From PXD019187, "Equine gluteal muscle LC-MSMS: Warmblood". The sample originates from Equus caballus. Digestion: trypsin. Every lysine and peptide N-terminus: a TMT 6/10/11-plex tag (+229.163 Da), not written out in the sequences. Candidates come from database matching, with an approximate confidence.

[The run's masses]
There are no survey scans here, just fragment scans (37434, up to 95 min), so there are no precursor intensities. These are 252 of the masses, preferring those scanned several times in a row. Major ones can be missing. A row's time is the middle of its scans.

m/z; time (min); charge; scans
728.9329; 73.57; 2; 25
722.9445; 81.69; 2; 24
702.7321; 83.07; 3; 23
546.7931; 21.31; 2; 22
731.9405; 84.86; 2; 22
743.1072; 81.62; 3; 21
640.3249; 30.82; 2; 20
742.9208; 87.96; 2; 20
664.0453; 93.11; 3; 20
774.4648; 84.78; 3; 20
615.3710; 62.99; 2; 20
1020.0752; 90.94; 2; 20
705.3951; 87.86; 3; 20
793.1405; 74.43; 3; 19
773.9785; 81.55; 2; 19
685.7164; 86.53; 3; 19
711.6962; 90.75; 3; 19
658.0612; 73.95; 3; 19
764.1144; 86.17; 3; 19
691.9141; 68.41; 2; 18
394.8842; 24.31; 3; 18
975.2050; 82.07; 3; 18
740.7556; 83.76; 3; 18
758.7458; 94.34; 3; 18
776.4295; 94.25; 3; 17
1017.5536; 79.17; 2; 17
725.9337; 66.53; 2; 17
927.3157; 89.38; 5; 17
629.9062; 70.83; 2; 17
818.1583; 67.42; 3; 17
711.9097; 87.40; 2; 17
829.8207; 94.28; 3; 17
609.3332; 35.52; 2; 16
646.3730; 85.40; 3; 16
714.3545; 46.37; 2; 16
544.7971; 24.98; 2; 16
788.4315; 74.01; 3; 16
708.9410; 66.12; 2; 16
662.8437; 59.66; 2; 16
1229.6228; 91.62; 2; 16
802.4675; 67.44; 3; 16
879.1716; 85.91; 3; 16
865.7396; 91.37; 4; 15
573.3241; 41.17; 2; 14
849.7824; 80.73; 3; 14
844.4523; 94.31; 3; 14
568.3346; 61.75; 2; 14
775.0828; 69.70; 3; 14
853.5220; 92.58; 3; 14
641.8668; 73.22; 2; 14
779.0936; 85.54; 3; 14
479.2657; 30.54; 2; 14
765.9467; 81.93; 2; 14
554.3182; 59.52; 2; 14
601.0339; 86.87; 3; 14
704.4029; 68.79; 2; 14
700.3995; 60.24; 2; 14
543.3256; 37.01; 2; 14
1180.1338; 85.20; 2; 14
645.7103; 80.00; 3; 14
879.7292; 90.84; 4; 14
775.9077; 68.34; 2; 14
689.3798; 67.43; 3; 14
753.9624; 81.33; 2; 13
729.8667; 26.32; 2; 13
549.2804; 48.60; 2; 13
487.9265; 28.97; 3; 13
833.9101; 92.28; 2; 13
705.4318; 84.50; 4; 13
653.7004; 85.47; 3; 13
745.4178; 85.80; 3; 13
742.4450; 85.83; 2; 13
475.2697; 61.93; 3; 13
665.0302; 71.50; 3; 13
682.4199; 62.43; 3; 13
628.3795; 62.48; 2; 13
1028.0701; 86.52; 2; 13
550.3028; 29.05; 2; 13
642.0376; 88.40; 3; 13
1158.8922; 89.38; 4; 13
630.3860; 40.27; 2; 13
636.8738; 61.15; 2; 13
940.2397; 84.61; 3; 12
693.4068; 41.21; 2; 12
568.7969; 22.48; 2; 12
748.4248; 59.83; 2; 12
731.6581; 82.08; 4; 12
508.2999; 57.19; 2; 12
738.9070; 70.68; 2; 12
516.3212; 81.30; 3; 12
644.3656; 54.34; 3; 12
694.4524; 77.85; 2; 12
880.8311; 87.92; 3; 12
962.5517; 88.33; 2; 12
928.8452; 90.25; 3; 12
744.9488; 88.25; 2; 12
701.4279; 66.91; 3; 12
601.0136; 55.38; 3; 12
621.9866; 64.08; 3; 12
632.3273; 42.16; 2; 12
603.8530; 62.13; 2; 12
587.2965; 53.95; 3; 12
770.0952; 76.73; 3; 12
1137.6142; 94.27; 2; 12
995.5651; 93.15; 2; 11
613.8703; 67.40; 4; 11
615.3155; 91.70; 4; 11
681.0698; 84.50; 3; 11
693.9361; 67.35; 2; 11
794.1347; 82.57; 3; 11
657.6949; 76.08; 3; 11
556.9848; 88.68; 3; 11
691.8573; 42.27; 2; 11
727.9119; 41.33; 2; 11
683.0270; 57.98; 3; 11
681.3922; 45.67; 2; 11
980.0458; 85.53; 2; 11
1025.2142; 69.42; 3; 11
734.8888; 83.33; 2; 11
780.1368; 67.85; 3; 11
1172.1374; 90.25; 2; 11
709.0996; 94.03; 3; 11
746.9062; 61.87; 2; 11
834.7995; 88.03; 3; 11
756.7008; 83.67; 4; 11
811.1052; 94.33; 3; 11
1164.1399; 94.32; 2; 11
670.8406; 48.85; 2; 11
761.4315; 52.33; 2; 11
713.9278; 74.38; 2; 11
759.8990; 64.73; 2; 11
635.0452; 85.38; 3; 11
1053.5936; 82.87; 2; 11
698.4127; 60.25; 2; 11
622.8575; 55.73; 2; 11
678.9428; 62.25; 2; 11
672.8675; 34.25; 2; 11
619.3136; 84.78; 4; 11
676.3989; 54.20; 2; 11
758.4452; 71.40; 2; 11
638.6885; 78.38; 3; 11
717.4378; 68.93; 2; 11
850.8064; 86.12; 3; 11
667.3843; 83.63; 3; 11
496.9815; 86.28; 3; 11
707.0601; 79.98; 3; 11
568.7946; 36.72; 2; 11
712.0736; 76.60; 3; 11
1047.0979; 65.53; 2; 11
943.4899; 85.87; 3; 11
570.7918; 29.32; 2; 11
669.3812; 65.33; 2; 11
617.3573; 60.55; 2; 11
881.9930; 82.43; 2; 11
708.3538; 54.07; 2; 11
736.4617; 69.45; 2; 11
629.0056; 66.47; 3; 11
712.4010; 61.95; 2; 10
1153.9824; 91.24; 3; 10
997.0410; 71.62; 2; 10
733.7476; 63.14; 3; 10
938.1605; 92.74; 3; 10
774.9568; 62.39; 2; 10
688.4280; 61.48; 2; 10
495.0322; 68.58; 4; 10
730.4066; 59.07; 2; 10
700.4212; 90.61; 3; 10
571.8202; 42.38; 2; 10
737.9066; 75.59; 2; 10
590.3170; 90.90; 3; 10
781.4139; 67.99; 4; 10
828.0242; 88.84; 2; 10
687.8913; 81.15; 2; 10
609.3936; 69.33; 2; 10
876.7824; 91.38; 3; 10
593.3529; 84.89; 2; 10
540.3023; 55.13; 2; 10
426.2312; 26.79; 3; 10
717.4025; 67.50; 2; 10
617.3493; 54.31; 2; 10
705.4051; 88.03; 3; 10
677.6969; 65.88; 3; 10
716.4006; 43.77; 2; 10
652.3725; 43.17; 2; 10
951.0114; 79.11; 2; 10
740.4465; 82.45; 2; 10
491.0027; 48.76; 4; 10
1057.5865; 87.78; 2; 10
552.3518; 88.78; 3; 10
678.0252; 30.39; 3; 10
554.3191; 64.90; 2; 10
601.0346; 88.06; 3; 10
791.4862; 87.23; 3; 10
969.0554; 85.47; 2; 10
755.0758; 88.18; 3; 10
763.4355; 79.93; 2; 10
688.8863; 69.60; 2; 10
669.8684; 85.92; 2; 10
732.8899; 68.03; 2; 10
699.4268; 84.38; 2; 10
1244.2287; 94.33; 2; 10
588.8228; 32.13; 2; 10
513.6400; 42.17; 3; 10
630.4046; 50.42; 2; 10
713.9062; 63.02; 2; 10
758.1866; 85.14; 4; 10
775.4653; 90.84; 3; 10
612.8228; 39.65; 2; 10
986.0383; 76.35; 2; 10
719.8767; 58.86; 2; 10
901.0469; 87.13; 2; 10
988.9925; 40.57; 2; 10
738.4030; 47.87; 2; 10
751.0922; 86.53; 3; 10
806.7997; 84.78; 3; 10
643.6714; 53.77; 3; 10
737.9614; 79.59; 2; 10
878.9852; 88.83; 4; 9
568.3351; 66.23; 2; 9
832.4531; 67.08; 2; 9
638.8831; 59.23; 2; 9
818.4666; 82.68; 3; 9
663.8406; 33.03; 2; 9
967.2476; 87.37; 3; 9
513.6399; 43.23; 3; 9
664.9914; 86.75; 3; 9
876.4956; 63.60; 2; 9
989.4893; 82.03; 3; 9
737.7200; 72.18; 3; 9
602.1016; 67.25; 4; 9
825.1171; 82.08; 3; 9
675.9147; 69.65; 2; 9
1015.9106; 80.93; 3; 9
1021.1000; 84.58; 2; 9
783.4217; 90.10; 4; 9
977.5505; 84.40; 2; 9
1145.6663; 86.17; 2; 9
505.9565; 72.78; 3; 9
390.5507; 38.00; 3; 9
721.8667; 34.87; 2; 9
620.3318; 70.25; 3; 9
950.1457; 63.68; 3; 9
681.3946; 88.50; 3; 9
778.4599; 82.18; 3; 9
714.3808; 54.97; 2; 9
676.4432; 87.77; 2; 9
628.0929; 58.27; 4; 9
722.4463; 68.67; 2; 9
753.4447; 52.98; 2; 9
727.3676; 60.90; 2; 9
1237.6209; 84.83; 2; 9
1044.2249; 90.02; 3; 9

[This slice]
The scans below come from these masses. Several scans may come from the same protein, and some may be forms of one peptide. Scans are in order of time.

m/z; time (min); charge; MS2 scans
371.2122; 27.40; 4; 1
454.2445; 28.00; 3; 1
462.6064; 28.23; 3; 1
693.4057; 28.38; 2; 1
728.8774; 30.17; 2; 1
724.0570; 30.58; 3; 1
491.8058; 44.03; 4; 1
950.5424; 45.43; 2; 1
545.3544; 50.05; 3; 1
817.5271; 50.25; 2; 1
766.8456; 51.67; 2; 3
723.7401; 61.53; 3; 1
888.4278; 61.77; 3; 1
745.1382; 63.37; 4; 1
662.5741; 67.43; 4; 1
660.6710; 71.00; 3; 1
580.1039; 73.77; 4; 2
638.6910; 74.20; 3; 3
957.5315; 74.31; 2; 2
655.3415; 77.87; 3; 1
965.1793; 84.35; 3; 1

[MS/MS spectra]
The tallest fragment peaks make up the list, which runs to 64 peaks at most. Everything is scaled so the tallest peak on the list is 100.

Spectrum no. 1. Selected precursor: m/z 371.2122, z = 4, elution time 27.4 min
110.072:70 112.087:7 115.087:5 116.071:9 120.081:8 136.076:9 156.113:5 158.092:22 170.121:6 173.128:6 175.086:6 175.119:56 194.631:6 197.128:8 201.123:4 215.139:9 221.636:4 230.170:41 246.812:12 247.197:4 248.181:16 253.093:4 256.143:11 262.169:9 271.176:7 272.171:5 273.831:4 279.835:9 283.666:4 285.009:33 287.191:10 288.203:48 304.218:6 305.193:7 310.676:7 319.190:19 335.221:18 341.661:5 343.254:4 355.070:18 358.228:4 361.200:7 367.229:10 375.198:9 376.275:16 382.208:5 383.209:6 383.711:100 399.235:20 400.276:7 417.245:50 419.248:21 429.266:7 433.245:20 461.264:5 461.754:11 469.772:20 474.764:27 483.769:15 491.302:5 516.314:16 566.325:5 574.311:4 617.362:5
Labelled peaks: imm. H at 110.072; imm. R-NH3 at 112.087; y1-NH3 at 158.092; internal VT-CO at 173.128; y1 at 175.119; internal VT at 201.123; intact tag at 230.170; b4+++ at 256.143; b2++ at 262.169; y2-NH3 at 271.176; y2 at 288.203; b3-NH3++ at 310.676; b3++ at 319.190; b1 at 367.229; b4-NH3++ at 375.198; b4++ at 383.711; y3-H2O at 399.235; y3 at 417.245; b5++ at 433.245; b6-H2O++ at 474.764; b6++ at 483.769; y4 at 516.314; y5 at 617.362
Putative peptide: HRNEVTVELR (almost certain, 99%)

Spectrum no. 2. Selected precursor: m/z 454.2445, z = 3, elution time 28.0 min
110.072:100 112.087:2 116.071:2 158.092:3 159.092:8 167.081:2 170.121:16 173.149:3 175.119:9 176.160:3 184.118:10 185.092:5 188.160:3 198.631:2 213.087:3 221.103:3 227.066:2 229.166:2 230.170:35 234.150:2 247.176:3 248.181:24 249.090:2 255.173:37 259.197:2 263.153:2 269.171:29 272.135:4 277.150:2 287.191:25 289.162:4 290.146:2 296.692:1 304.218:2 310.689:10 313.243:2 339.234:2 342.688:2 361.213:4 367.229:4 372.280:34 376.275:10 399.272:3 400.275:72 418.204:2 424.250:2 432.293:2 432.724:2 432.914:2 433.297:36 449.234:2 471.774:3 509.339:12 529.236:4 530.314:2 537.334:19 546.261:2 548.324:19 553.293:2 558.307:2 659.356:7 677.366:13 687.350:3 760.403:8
Labelled peaks: imm. H at 110.072; intact tag at 230.170; a1 at 259.197; b3++ at 269.171; b1 at 287.191; b4++ at 342.688; a2 at 372.280; y1 at 376.275; b2 at 400.275; prec-CH4SO+++ at 432.914; y2 at 433.297; a3 at 509.339; y3-H2O at 530.314; b3 at 537.334; y3 at 548.324; y4-H2O at 659.356; y4 at 677.366; y5-CH4SO at 760.403
Putative peptide: GLHM[+15.9949]EDGK (almost certain, 99%)

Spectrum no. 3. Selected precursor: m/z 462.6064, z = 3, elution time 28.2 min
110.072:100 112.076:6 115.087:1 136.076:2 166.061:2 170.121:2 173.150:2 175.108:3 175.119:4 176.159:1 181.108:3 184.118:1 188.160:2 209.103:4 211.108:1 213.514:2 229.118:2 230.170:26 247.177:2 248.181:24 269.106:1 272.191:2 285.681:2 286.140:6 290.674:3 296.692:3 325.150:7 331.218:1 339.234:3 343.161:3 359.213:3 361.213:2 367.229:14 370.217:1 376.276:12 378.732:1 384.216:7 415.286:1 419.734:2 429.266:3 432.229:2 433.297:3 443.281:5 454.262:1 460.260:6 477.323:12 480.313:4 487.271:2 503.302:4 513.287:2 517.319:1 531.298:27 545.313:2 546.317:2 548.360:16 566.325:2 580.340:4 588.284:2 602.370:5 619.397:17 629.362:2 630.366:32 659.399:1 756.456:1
Labelled peaks: imm. H at 110.072; internal HA-CO at 181.108; internal HA at 209.103; intact tag at 230.170; a1 at 331.218; b1 at 359.213; y5-NH3++ at 370.217; y1 at 376.276; y5++ at 378.732; b5++ at 384.216; b6++ at 419.734; b2 at 460.260; y2 at 477.323; a3 at 503.302; b3-H2O at 513.287; b3 at 531.298; y3 at 548.360; y4-NH3 at 602.370; y4 at 619.397; b4 at 630.366; y5 at 756.456
Putative peptide: ETAVHAATK (almost certain, 99%)

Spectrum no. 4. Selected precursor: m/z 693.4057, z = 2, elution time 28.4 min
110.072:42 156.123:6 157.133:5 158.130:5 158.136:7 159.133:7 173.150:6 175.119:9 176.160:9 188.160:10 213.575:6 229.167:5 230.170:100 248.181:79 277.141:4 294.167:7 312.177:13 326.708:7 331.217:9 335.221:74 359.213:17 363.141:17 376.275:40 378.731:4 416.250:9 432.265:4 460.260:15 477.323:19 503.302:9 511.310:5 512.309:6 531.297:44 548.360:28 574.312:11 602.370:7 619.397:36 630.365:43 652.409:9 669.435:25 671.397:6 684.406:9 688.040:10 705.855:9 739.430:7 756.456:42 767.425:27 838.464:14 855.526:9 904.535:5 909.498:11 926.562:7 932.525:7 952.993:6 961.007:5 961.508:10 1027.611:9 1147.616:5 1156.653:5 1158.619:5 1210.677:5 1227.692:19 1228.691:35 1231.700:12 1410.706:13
Same neutral mass as scan 3, in a different charge state and at about the same time. Shared peaks include scan 3's b3, b4, y1, y2, y3, y4, y5 and y5++.
Labelled peaks: imm. H at 110.072; intact tag at 230.170; a1 at 331.217; b1 at 359.213; y1 at 376.275; y5++ at 378.731; a2 at 432.265; b2 at 460.260; y2 at 477.323; a3 at 503.302; b3 at 531.297; y3 at 548.360; y4-NH3 at 602.370; y4 at 619.397; b4 at 630.365; prec-H2O++ at 684.406; y5-NH3 at 739.430; y5 at 756.456; b5 at 767.425; b6 at 838.464; y6 at 855.526; b7 at 909.498; y7 at 926.562; y8 at 1027.611
Putative peptide: ETAVHAATK (almost certain, 99%)

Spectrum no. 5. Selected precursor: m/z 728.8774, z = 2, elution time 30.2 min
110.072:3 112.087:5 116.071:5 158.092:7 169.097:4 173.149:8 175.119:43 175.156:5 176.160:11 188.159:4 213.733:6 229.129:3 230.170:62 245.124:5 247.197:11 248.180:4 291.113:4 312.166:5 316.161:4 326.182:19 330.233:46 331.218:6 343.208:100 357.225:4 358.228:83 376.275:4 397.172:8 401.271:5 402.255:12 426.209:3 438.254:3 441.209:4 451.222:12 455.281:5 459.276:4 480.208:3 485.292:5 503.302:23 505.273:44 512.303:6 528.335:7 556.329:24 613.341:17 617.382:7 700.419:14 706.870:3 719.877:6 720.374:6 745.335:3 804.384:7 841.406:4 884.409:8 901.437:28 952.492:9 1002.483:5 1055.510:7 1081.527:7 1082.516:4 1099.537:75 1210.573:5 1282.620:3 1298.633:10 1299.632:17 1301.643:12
Labelled peaks: imm. R-NH3 at 112.087; y1-NH3 at 158.092; y1 at 175.119; intact tag at 230.170; y2-NH3 at 245.124; y3-NH3 at 316.161; a1 at 330.233; b1 at 358.228; internal PPSD at 397.172; b2-NH3 at 438.254; y9++ at 451.222; b2 at 455.281; y5 at 505.273; a3 at 528.335; b3 at 556.329; prec-H2O++ at 719.877; prec-NH3++ at 720.374; y8 at 804.384; y9-NH3 at 884.409; y9 at 901.437; b7 at 952.492; y10 at 1002.483; y11-H2O at 1081.527; y11-NH3 at 1082.516; y11 at 1099.537
Putative peptide: QPTPPSDTAASR (almost certain, 99%)

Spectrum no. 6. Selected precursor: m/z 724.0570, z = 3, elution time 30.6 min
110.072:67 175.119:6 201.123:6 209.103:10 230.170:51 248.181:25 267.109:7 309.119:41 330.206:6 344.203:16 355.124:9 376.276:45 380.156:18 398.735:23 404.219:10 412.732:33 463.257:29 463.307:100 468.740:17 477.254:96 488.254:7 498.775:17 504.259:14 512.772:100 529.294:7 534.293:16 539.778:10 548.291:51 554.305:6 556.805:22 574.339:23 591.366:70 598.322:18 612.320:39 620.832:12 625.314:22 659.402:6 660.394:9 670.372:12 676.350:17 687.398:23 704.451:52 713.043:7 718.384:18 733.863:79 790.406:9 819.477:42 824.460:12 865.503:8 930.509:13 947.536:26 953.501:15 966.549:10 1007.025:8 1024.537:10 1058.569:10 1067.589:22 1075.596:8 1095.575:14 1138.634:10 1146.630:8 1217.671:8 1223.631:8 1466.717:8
Labelled peaks: imm. H at 110.072; intact tag at 230.170; internal EH at 267.109; b4++ at 344.203; y1 at 376.276; b5-NH3++ at 404.219; b5++ at 412.732; y2 at 463.307; b6-NH3++ at 468.740; b6++ at 477.254; b7-NH3++ at 504.259; b7++ at 512.772; y7-H2O++ at 529.294; b8-NH3++ at 539.778; b8++ at 548.291; y3-NH3 at 574.339; y3 at 591.366; b9++ at 612.320; a4 at 659.402; b4-NH3 at 670.372; b10++ at 676.350; b4 at 687.398; y4 at 704.451; prec-NH3+++ at 718.384; b11++ at 733.863; b12++ at 790.406; y5 at 819.477; b5 at 824.460; y6-NH3 at 930.509; y6 at 947.536; b6 at 953.501; b7 at 1024.537; y7-NH3 at 1058.569; a8 at 1067.589; y7 at 1075.596; b8 at 1095.575; y8 at 1146.630; y9 at 1217.671; b9 at 1223.631; b11 at 1466.717
Putative peptide: RTAEHEAAQQDLQSK (almost certain, 99%)

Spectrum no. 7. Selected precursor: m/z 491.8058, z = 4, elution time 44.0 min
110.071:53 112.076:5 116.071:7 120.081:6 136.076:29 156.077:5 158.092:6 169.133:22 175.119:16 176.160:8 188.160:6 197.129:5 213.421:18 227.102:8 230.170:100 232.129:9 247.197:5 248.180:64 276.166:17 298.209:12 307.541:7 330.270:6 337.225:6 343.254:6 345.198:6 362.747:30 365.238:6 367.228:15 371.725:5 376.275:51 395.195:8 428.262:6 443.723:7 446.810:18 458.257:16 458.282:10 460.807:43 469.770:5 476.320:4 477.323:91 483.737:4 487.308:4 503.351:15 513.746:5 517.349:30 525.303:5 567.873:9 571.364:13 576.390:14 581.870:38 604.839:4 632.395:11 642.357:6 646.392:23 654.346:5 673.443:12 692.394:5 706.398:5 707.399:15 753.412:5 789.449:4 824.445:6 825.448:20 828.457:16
Labelled peaks: imm. H at 110.071; internal PV-CO at 169.133; internal PV at 197.129; internal EP at 227.102; intact tag at 230.170; b4+++ at 307.541; y4++ at 337.225; b2++ at 362.747; b1 at 367.228; y1 at 376.275; b4++ at 460.807; y2 at 477.323; prec-H2O++++ at 487.308; b5++ at 517.349; y3 at 576.390; b6++ at 581.870; b7++ at 646.392; y4 at 673.443
Putative peptide: HKPVLEEPVTK (almost certain, 99%)

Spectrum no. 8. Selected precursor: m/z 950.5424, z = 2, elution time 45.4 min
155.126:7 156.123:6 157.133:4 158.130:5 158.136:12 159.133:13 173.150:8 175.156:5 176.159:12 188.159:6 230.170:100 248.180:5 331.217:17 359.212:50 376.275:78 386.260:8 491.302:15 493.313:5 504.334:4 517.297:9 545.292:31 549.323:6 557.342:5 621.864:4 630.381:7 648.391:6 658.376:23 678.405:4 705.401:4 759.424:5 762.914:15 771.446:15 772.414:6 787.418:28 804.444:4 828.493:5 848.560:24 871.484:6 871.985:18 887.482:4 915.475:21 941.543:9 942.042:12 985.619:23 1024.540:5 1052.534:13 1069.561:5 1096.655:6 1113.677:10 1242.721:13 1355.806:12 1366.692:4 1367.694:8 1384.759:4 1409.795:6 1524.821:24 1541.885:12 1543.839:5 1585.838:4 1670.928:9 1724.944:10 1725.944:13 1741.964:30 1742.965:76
Labelled peaks: intact tag at 230.170; a1 at 331.217; b1 at 359.212; y1 at 376.275; y2 at 491.302; y4++ at 493.313; a2 at 517.297; b2 at 545.292; y5++ at 557.342; y6++ at 621.864; a3 at 630.381; b3 at 658.376; y7++ at 678.405; b7++ at 705.401; a4 at 759.424; b8++ at 762.914; y8++ at 771.446; b4 at 787.418; y3 at 848.560; a5 at 887.482; b5 at 915.475; prec-H2O++ at 941.543; prec-NH3++ at 942.042; y4 at 985.619; a6 at 1024.540; b6 at 1052.534; y5-NH3 at 1096.655; y5 at 1113.677; y6 at 1242.721; y7 at 1355.806; b7 at 1409.795; b8 at 1524.821; y8 at 1541.885
Putative peptide: EWLEQHKDK (almost certain, 99%)

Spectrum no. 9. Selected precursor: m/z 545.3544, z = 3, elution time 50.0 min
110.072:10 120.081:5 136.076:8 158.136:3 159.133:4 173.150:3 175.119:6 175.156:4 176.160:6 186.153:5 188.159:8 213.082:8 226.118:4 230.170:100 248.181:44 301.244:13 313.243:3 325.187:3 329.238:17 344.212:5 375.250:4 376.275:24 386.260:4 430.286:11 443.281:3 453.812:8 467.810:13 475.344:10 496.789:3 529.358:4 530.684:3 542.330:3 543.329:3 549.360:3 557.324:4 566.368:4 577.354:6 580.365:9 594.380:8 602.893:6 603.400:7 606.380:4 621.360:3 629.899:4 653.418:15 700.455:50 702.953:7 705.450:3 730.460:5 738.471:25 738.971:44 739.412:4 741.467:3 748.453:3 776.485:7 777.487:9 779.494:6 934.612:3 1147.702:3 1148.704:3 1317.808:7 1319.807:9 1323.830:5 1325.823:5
Labelled peaks: imm. F at 120.081; intact tag at 230.170; a1 at 301.244; internal PQV at 325.187; b1 at 329.238; y1 at 376.275; b2 at 430.286; b4++ at 467.810; y2 at 475.344; y5++ at 529.358; a3 at 549.360; b3 at 577.354; b6++ at 580.365; y6-NH3++ at 594.380; y6++ at 602.893; y3 at 603.400; internal TFK at 606.380; b7++ at 629.899; y7++ at 653.418; y4 at 700.455; b4 at 934.612
Putative peptide: VTFKPQVK (almost certain, 99%)

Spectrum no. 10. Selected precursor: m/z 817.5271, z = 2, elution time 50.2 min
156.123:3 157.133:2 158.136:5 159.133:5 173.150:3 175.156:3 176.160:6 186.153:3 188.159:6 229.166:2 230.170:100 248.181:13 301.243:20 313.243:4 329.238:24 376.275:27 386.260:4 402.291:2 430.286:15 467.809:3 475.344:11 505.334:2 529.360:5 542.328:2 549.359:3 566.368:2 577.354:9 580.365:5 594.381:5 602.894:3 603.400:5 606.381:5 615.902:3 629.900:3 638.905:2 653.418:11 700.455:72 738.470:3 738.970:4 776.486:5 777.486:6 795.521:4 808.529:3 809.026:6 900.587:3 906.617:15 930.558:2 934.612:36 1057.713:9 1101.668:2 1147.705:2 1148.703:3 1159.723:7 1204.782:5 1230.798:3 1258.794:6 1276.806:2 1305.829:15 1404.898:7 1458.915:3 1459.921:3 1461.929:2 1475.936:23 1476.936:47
The same neutral mass as scan 9, at another charge and at about the same time. Recurring here: scan 9's b7++, y1, y2, y3, y4, y5++, y6++ and y7++.
Labelled peaks: intact tag at 230.170; a1 at 301.243; b1 at 329.238; y1 at 376.275; a2 at 402.291; b2 at 430.286; b4++ at 467.809; y2 at 475.344; internal FK at 505.334; y5++ at 529.360; a3 at 549.359; b3 at 577.354; b6++ at 580.365; y6-NH3++ at 594.381; y6++ at 602.894; y3 at 603.400; internal TFK at 606.381; b7++ at 629.900; y7++ at 653.418; y4 at 700.455; prec-H2O++ at 808.529; prec-NH3++ at 809.026; a4 at 906.617; b4 at 934.612; y5 at 1057.713; b6 at 1159.723; y6 at 1204.782; a7 at 1230.798; b7 at 1258.794; y7 at 1305.829
Putative peptide: VTFKPQVK (almost certain, 99%)

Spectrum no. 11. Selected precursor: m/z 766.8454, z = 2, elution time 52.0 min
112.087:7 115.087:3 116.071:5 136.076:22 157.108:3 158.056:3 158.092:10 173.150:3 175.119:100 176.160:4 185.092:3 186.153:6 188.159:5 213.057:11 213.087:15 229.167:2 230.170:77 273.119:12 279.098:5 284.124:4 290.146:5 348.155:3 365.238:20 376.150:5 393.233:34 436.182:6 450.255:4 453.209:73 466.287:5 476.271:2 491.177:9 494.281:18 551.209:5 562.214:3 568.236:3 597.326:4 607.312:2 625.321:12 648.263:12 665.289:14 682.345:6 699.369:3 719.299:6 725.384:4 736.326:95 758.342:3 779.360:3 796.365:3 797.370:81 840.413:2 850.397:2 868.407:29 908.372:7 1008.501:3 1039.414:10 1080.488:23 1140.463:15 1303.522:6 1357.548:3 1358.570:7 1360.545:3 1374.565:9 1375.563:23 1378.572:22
Labelled peaks: imm. R-NH3 at 112.087; imm. Y at 136.076; y1-H2O at 157.108; y1-NH3 at 158.092; y1 at 175.119; internal PD-CO at 185.092; internal PD at 213.087; intact tag at 230.170; y2-NH3 at 273.119; internal DY at 279.098; internal DAP at 284.124; y2 at 290.146; a1 at 365.238; internal PDY at 376.150; b1 at 393.233; y3-NH3 at 436.182; y3 at 453.209; a2 at 466.287; b2-H2O at 476.271; internal PDYD at 491.177; b2 at 494.281; y4-NH3 at 551.209; y4 at 568.236; a3 at 597.326; b3-H2O at 607.312; b3 at 625.321; y5-NH3 at 648.263; y5 at 665.289; b4 at 682.345; y6-NH3 at 719.299; y6 at 736.326; b5-H2O at 779.360; b5 at 797.370; a6 at 840.413; b6-H2O at 850.397; b6 at 868.407; y8 at 908.372; y9 at 1039.414; b8 at 1080.488; y10 at 1140.463; b10 at 1358.570
Putative peptide: YTMGDAPDYDR (almost certain, 99%)

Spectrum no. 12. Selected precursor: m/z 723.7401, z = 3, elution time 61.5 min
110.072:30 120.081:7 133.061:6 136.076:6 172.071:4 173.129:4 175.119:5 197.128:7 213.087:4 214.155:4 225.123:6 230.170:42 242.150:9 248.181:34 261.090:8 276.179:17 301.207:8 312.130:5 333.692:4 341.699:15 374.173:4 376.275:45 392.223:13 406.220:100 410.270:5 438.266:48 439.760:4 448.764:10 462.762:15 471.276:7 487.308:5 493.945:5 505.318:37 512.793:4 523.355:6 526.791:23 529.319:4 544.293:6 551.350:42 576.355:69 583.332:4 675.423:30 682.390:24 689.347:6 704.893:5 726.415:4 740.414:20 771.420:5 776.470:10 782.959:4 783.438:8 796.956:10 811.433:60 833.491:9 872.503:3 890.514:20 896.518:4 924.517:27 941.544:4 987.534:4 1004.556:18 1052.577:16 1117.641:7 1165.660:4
Labelled peaks: imm. H at 110.072; internal NG at 172.071; internal IQ-CO at 214.155; intact tag at 230.170; internal IQ at 242.150; internal ME at 261.090; b3++ at 276.179; b1 at 301.207; b4++ at 341.699; internal IME at 374.173; y1 at 376.275; b5++ at 406.220; a2 at 410.270; b2 at 438.266; b6++ at 462.762; y2-H2O at 487.308; y2 at 505.318; a3 at 523.355; b7++ at 526.791; b3 at 551.350; y3 at 576.355; b8++ at 583.332; y4 at 675.423; b4 at 682.390; y5 at 776.470; a5 at 783.438; b5 at 811.433; y6 at 833.491; y7-H2O at 872.503; y7 at 890.514; a6 at 896.518; b6 at 924.517; y8-NH3 at 987.534; y8 at 1004.556; b7 at 1052.577; y9 at 1117.641; b8 at 1165.660
Putative peptide: AHIMEIQLNGGTVAEK (almost certain, 99%)

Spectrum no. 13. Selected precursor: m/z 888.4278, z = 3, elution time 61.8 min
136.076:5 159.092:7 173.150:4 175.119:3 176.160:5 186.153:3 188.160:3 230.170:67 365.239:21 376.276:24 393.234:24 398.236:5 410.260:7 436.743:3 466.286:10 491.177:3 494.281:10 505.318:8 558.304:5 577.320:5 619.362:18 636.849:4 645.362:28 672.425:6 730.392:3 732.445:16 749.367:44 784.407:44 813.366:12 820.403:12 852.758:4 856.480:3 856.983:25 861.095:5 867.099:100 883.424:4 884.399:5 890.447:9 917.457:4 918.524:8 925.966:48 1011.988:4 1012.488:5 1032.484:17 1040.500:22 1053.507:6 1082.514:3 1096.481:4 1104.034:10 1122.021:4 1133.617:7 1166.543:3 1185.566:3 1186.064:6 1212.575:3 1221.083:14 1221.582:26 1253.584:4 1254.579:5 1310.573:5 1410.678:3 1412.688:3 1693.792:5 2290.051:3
Labelled peaks: imm. Y at 136.076; imm. W at 159.092; intact tag at 230.170; a1 at 365.239; y1 at 376.276; b1 at 393.234; a2 at 466.286; internal PDYD at 491.177; b2 at 494.281; y2 at 505.318; y7-H2O++ at 558.304; b3-CH4SO at 577.320; y3 at 619.362; y8-NH3++ at 636.849; y8++ at 645.362; y4 at 732.445; b5-CH4SO at 749.367; y10++ at 784.407; b5 at 813.366; b6-CH4SO at 820.403; prec-CH4SO+++ at 867.099; b6 at 884.399; y12++ at 890.447; y13-NH3++ at 917.457; y5 at 918.524; y13++ at 925.966; y15++ at 1011.988; y15++ isotope at 1012.488; b8-CH4SO at 1032.484; b8 at 1096.481; y7 at 1133.617; b10-CH4SO at 1310.573
Putative peptide: YTM[+15.9949]GDAPDYDRSQWLNEK (almost certain, 99%)

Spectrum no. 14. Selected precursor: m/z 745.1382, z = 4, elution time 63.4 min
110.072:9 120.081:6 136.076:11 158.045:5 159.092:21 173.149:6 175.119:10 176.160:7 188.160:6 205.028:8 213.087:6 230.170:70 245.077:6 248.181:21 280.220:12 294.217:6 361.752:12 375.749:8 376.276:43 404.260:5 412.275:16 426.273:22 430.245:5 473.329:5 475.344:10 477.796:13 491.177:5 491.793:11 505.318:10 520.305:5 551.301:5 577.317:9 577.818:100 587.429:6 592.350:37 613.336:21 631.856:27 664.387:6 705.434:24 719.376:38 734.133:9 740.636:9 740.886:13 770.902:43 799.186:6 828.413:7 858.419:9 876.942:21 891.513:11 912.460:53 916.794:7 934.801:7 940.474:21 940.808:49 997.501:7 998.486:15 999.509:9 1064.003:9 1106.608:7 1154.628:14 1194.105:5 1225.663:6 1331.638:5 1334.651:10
Labelled peaks: imm. Y at 136.076; imm. W at 159.092; internal PD at 213.087; intact tag at 230.170; b1++ at 294.217; b2++ at 375.749; y1 at 376.276; b3++ at 426.273; internal PDYD at 491.177; b4++ at 491.793; y2 at 505.318; b5++ at 520.305; b6++ at 577.818; b1 at 587.429; y3 at 592.350; b7++ at 613.336; y8++ at 631.856; y4 at 705.434; b9++ at 719.376; prec-H2O++++ at 740.636; prec-NH3++++ at 740.886; y10++ at 770.902; y11++ at 828.413; b11++ at 858.419; y12++ at 876.942; y5 at 891.513; y13++ at 912.460; y15++ at 998.486; y16++ at 1064.003; y7 at 1106.608; b6 at 1154.628; b7 at 1225.663
Putative peptide: KYTMGDAPDYDRSQWLSEK (almost certain, 99%)

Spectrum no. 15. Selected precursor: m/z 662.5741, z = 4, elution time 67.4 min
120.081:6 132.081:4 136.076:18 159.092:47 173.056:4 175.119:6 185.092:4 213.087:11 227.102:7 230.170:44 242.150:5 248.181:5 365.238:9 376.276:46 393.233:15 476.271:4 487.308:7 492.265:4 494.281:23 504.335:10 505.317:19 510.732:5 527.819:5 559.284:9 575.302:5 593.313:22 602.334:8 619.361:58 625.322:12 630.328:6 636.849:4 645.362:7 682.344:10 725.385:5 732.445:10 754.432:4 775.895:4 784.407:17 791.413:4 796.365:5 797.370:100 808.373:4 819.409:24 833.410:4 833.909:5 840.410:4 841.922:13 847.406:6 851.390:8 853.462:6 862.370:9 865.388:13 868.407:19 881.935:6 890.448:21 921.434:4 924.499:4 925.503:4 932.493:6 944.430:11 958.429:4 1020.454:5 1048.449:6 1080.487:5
Compared with scan 13, this peptide measures about 15.99 Da lighter. Shared peaks include that scan's b2, y1, y2, y3, y4, y8++, y10++ and y12++. Moved by the same mass: scan 13's b5 to 797.370, b6 to 868.407, b8 to 1080.487.
Labelled peaks: imm. Y at 136.076; imm. W at 159.092; internal GD at 173.056; internal PD-CO at 185.092; internal PD at 213.087; intact tag at 230.170; a1 at 365.238; y1 at 376.276; b1 at 393.233; b2-H2O at 476.271; y2-H2O at 487.308; b2 at 494.281; y2 at 505.317; y3-NH3 at 602.334; y3 at 619.361; b3 at 625.322; y8-NH3++ at 636.849; y8++ at 645.362; b4 at 682.344; y4 at 732.445; y10-NH3++ at 775.895; y10++ at 784.407; b5 at 797.370; y11-NH3++ at 833.410; y11-NH3++ isotope at 833.909; a6 at 840.410; y11++ at 841.922; b13++ at 865.388; b6 at 868.407; y12-NH3++ at 881.935; y12++ at 890.448; b14++ at 958.429; b8 at 1080.487
Putative peptide: YTMGDAPDYDRSQWLNEK (almost certain, 99%)

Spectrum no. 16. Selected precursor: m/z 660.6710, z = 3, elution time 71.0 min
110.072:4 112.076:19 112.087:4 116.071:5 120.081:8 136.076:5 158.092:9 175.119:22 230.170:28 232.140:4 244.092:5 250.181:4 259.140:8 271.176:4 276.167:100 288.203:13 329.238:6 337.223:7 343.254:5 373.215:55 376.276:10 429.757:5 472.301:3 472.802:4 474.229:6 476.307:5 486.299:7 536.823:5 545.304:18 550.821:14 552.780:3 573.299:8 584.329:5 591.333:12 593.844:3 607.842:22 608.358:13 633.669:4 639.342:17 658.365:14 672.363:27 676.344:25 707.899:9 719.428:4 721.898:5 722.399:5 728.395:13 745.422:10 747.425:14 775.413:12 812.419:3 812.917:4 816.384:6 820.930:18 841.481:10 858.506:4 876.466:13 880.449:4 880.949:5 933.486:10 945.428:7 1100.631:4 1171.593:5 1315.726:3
Labelled peaks: imm. R-NH3 at 112.087; y1-NH3 at 158.092; y1 at 175.119; intact tag at 230.170; internal EN at 244.092; b2++ at 250.181; y2-NH3 at 259.140; y2 at 276.167; b1 at 343.254; b4++ at 373.215; b5++ at 429.757; y4-CH4SO at 474.229; b6++ at 486.299; b7++ at 550.821; y5-CH4SO at 573.299; b8++ at 607.842; prec-CH4SO+++ at 639.342; b9++ at 672.363; b10++ at 721.898; b10++ isotope at 722.399; b4-NH3 at 728.395; b4 at 745.422; y7-CH4SO at 816.384; b5-NH3 at 841.481; b5 at 858.506; y8-CH4SO at 945.428; b7 at 1100.631; y10-CH4SO at 1171.593
Putative peptide: IRMDILENEVM[+15.9949]DTR (almost certain, 99%)

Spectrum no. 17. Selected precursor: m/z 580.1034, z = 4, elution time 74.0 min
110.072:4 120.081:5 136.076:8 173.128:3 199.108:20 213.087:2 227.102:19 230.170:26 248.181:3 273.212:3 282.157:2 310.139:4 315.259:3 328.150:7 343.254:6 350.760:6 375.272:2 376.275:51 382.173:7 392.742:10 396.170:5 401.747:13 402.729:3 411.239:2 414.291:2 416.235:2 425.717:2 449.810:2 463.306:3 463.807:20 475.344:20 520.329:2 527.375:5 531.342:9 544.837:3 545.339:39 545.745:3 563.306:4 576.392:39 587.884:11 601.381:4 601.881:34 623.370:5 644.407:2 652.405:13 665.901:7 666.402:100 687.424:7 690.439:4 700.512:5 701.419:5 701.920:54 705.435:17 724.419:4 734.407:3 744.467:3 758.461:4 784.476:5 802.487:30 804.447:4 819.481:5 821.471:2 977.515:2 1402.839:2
Labelled peaks: imm. Y at 136.076; internal PE-CO at 199.108; internal PE at 227.102; intact tag at 230.170; internal PET-H2O at 310.139; a1 at 315.259; internal PET at 328.150; b1 at 343.254; b2++ at 350.760; y1 at 376.275; y5-H2O++ at 392.742; y5++ at 401.747; b4++ at 463.807; y2 at 475.344; b5++ at 545.339; y3 at 576.392; b6++ at 601.881; b7++ at 666.402; y4-H2O at 687.424; b2 at 700.512; b8++ at 701.920; y4 at 705.435; b9++ at 758.461; y5-H2O at 784.476; y5 at 802.487; b8 at 1402.839
Putative peptide: LKPEYLEALPETVK (almost certain, 99%)

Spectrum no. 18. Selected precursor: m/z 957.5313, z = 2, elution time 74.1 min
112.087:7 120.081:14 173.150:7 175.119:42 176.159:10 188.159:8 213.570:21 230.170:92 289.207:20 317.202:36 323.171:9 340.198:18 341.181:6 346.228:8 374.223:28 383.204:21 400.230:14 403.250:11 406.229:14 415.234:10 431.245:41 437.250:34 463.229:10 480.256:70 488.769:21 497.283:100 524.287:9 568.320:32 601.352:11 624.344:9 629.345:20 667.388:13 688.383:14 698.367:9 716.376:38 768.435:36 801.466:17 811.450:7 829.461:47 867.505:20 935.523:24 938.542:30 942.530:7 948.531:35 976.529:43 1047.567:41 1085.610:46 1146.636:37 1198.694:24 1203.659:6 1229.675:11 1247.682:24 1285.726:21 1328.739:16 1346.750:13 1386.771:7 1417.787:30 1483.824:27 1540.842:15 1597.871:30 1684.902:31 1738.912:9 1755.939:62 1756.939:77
Labelled peaks: imm. R-NH3 at 112.087; imm. F at 120.081; y1 at 175.119; intact tag at 230.170; a1 at 289.207; b1 at 317.202; internal APPG at 323.171; a2 at 346.228; b2 at 374.223; y4-NH3 at 383.204; y4 at 400.230; a3 at 403.250; b3 at 431.245; y5-NH3 at 480.256; y5 at 497.283; y6 at 568.320; a5 at 601.352; b5 at 629.345; y7 at 667.388; a6 at 688.383; b6-H2O at 698.367; b6 at 716.376; y8 at 768.435; a7 at 801.466; b7-H2O at 811.450; b7 at 829.461; y9 at 867.505; y10 at 938.542; prec-H2O++ at 948.531; b8 at 976.529; b9 at 1047.567; y11 at 1085.610; b10 at 1146.636; y12 at 1198.694; b11-H2O at 1229.675; b11 at 1247.682; y13 at 1285.726; b12-H2O at 1328.739; b12 at 1346.750; y14 at 1386.771; b13 at 1417.787; y15 at 1483.824; y16 at 1540.842; y17 at 1597.871
Putative peptide: SGGPTSLFAVTVAPPGAR (almost certain, 99%)

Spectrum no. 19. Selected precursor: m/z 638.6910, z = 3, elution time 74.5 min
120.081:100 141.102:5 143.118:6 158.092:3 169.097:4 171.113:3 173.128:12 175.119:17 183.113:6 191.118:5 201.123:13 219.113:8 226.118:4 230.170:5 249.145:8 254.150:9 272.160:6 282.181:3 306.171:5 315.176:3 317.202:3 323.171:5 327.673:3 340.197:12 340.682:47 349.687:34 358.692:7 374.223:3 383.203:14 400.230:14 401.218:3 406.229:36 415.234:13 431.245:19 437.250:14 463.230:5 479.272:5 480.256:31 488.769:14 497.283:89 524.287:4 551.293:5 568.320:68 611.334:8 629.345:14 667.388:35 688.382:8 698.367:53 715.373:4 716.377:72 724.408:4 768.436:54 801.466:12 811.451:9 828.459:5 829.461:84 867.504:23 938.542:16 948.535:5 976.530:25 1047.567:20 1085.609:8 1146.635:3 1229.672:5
The same neutral mass as scan 18, at another charge and at about the same time. The peaks in common include that scan's y4, y5, y6, y7, y8, y9, y10 and y11.
Labelled peaks: imm. F at 120.081; internal AP-CO at 141.102; internal AV-CO at 143.118; y1-NH3 at 158.092; internal AP at 169.097; internal AV at 171.113; internal SL-CO at 173.128; y1 at 175.119; internal SL-H2O at 183.113; internal FA-CO at 191.118; internal SL at 201.123; internal FA at 219.113; internal PGA at 226.118; intact tag at 230.170; y5++ at 249.145; internal AVT-H2O at 254.150; internal AVT at 272.160; b1 at 317.202; internal APPG at 323.171; b2 at 374.223; y4-NH3 at 383.203; y4 at 400.230; b3 at 431.245; y5-NH3 at 480.256; y5 at 497.283; y6-NH3 at 551.293; y6 at 568.320; b5-H2O at 611.334; b5 at 629.345; y7 at 667.388; a6 at 688.382; b6-H2O at 698.367; b6 at 716.377; y8 at 768.436; a7 at 801.466; b7-H2O at 811.451; b7 at 829.461; y9 at 867.504; y10 at 938.542; a8 at 948.535; b8 at 976.530; b9 at 1047.567; y11 at 1085.609; b10 at 1146.635; b11-H2O at 1229.672
Putative peptide: SGGPTSLFAVTVAPPGAR (almost certain, 99%)

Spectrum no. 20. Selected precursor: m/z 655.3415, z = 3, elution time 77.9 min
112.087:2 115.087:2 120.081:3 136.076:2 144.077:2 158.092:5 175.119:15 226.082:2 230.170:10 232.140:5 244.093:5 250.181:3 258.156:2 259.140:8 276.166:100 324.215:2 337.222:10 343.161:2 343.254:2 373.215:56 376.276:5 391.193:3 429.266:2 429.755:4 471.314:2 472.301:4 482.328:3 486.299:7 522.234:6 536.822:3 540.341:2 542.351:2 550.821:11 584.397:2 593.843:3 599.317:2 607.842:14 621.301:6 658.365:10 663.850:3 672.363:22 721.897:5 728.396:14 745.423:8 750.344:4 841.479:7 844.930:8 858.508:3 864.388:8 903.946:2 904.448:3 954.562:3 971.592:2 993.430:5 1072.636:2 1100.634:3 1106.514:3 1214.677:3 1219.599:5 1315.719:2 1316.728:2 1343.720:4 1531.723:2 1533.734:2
Relative to scan 16, this peptide measures about 15.99 Da lighter. The peaks in common include that scan's b6++, b7, b7++, b8++, b9++, b10++, y1 and y2.
Labelled peaks: imm. R-NH3 at 112.087; y1-NH3 at 158.092; y1 at 175.119; internal EN-H2O at 226.082; intact tag at 230.170; internal EN at 244.093; b2++ at 250.181; y2-H2O at 258.156; y2-NH3 at 259.140; y2 at 276.166; internal NEV at 343.161; b1 at 343.254; b4++ at 373.215; y3 at 391.193; b5++ at 429.755; b2-NH3 at 482.328; b6++ at 486.299; y4 at 522.234; b7++ at 550.821; b8++ at 607.842; y5 at 621.301; b9-NH3++ at 663.850; b9++ at 672.363; b10++ at 721.897; b4-NH3 at 728.396; b4 at 745.423; y6 at 750.344; b5-NH3 at 841.479; b12++ at 844.930; b5 at 858.508; y7 at 864.388; b6-NH3 at 954.562; b6 at 971.592; y8 at 993.430; a7 at 1072.636; b7 at 1100.634; y9 at 1106.514; b8 at 1214.677; y10 at 1219.599; a9 at 1315.719; a9 isotope at 1316.728; b9 at 1343.720
Putative peptide: IRMDILENEVMDTR (almost certain, 99%)

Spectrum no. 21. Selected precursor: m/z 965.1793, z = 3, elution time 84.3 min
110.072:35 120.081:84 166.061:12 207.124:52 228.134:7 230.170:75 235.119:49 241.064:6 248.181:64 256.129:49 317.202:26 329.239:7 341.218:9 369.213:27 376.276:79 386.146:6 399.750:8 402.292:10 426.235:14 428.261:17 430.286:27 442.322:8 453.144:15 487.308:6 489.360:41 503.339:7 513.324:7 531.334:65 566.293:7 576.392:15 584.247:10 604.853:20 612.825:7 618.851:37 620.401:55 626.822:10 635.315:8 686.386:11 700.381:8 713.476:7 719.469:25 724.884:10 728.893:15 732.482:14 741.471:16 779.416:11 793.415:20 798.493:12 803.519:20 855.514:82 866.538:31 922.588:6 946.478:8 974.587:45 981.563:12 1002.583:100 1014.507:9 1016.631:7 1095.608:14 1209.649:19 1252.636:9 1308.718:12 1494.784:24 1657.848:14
Labelled peaks: imm. H at 110.072; imm. F at 120.081; internal PH-CO at 207.124; internal LGG at 228.134; intact tag at 230.170; internal PH at 235.119; b1 at 317.202; internal TPLG at 369.213; y1 at 376.276; a2 at 402.292; b2 at 430.286; y2 at 489.360; a3 at 503.339; b3-H2O at 513.324; b3 at 531.334; internal PHYGE at 584.247; b10++ at 618.851; y3 at 620.401; b11++ at 700.381; a5 at 713.476; y4 at 719.469; b12++ at 728.893; b5 at 741.471; b13++ at 793.415; b6 at 798.493; b7 at 855.514; y5 at 866.538; y14++ at 946.478; a8 at 974.587; y6 at 981.563; b8 at 1002.583; b17++ at 1014.507; y7 at 1095.608; y8 at 1209.649; y9 at 1308.718; y11 at 1494.784; y12 at 1657.848
Putative peptide: SITPLGGFPHYGEVNNDFVMLK (almost certain, 99%)

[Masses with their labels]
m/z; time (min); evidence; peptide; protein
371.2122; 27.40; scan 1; HRNEVTVELR; KPNA3
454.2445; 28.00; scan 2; GLHM[+15.9949]EDGK; RPL3L
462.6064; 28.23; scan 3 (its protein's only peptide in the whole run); ETAVHAATK; EML1 (rests on one peptide)
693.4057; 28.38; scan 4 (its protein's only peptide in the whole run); ETAVHAATK; EML1 (rests on one peptide)
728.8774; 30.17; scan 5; QPTPPSDTAASR; KTN1
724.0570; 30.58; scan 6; RTAEHEAAQQDLQSK; KTN1
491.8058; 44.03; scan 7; HKPVLEEPVTK; KTN1
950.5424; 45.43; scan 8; EWLEQHKDK; MACROD1
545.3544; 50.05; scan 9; VTFKPQVK; CAVIN4
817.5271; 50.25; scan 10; VTFKPQVK; CAVIN4
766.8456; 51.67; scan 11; YTMGDAPDYDR; Glutathione S-transferase (A0A3Q2I9R9)
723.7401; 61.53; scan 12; AHIMEIQLNGGTVAEK; RPL3L
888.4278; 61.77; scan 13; YTM[+15.9949]GDAPDYDRSQWLNEK; Glutathione S-transferase (A0A3Q2I9R9)
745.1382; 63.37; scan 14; KYTMGDAPDYDRSQWLSEK; Glutathione S-transferase (A0A3Q2I9R9)
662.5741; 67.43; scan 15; YTMGDAPDYDRSQWLNEK; Glutathione S-transferase (A0A3Q2I9R9)
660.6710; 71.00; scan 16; IRMDILENEVM[+15.9949]DTR; Glutathione S-transferase (A0A3Q2I9R9)
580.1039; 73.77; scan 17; LKPEYLEALPETVK; a variant or close relative of Glutathione S-transferase (A0A3Q2I9R9)
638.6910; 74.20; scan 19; SGGPTSLFAVTVAPPGAR; HNRNPU
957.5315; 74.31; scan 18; SGGPTSLFAVTVAPPGAR; HNRNPU
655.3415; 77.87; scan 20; IRMDILENEVMDTR; Glutathione S-transferase (A0A3Q2I9R9)
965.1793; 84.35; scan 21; SITPLGGFPHYGEVNNDFVMLK; RPL3L

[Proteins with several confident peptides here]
- Scans 2, 12 and 21: 3 peptides of Ribosomal protein L3 like (RPL3L, A0A3Q2L7C9). These scans cover residues 188-203, 300-307 and 323-344 of its 417 residues.
- Scans 5, 6 and 7: 3 peptides of Kinectin 1 (KTN1, F6X680). These scans cover residues 121-131, 151-162 and 507-521 of its 1357 residues.
- Scans 11, 13, 14, 15, 16, 17 and 20: 5 peptides of Glutathione S-transferase (A0A3Q2I9R9) or of its close relatives.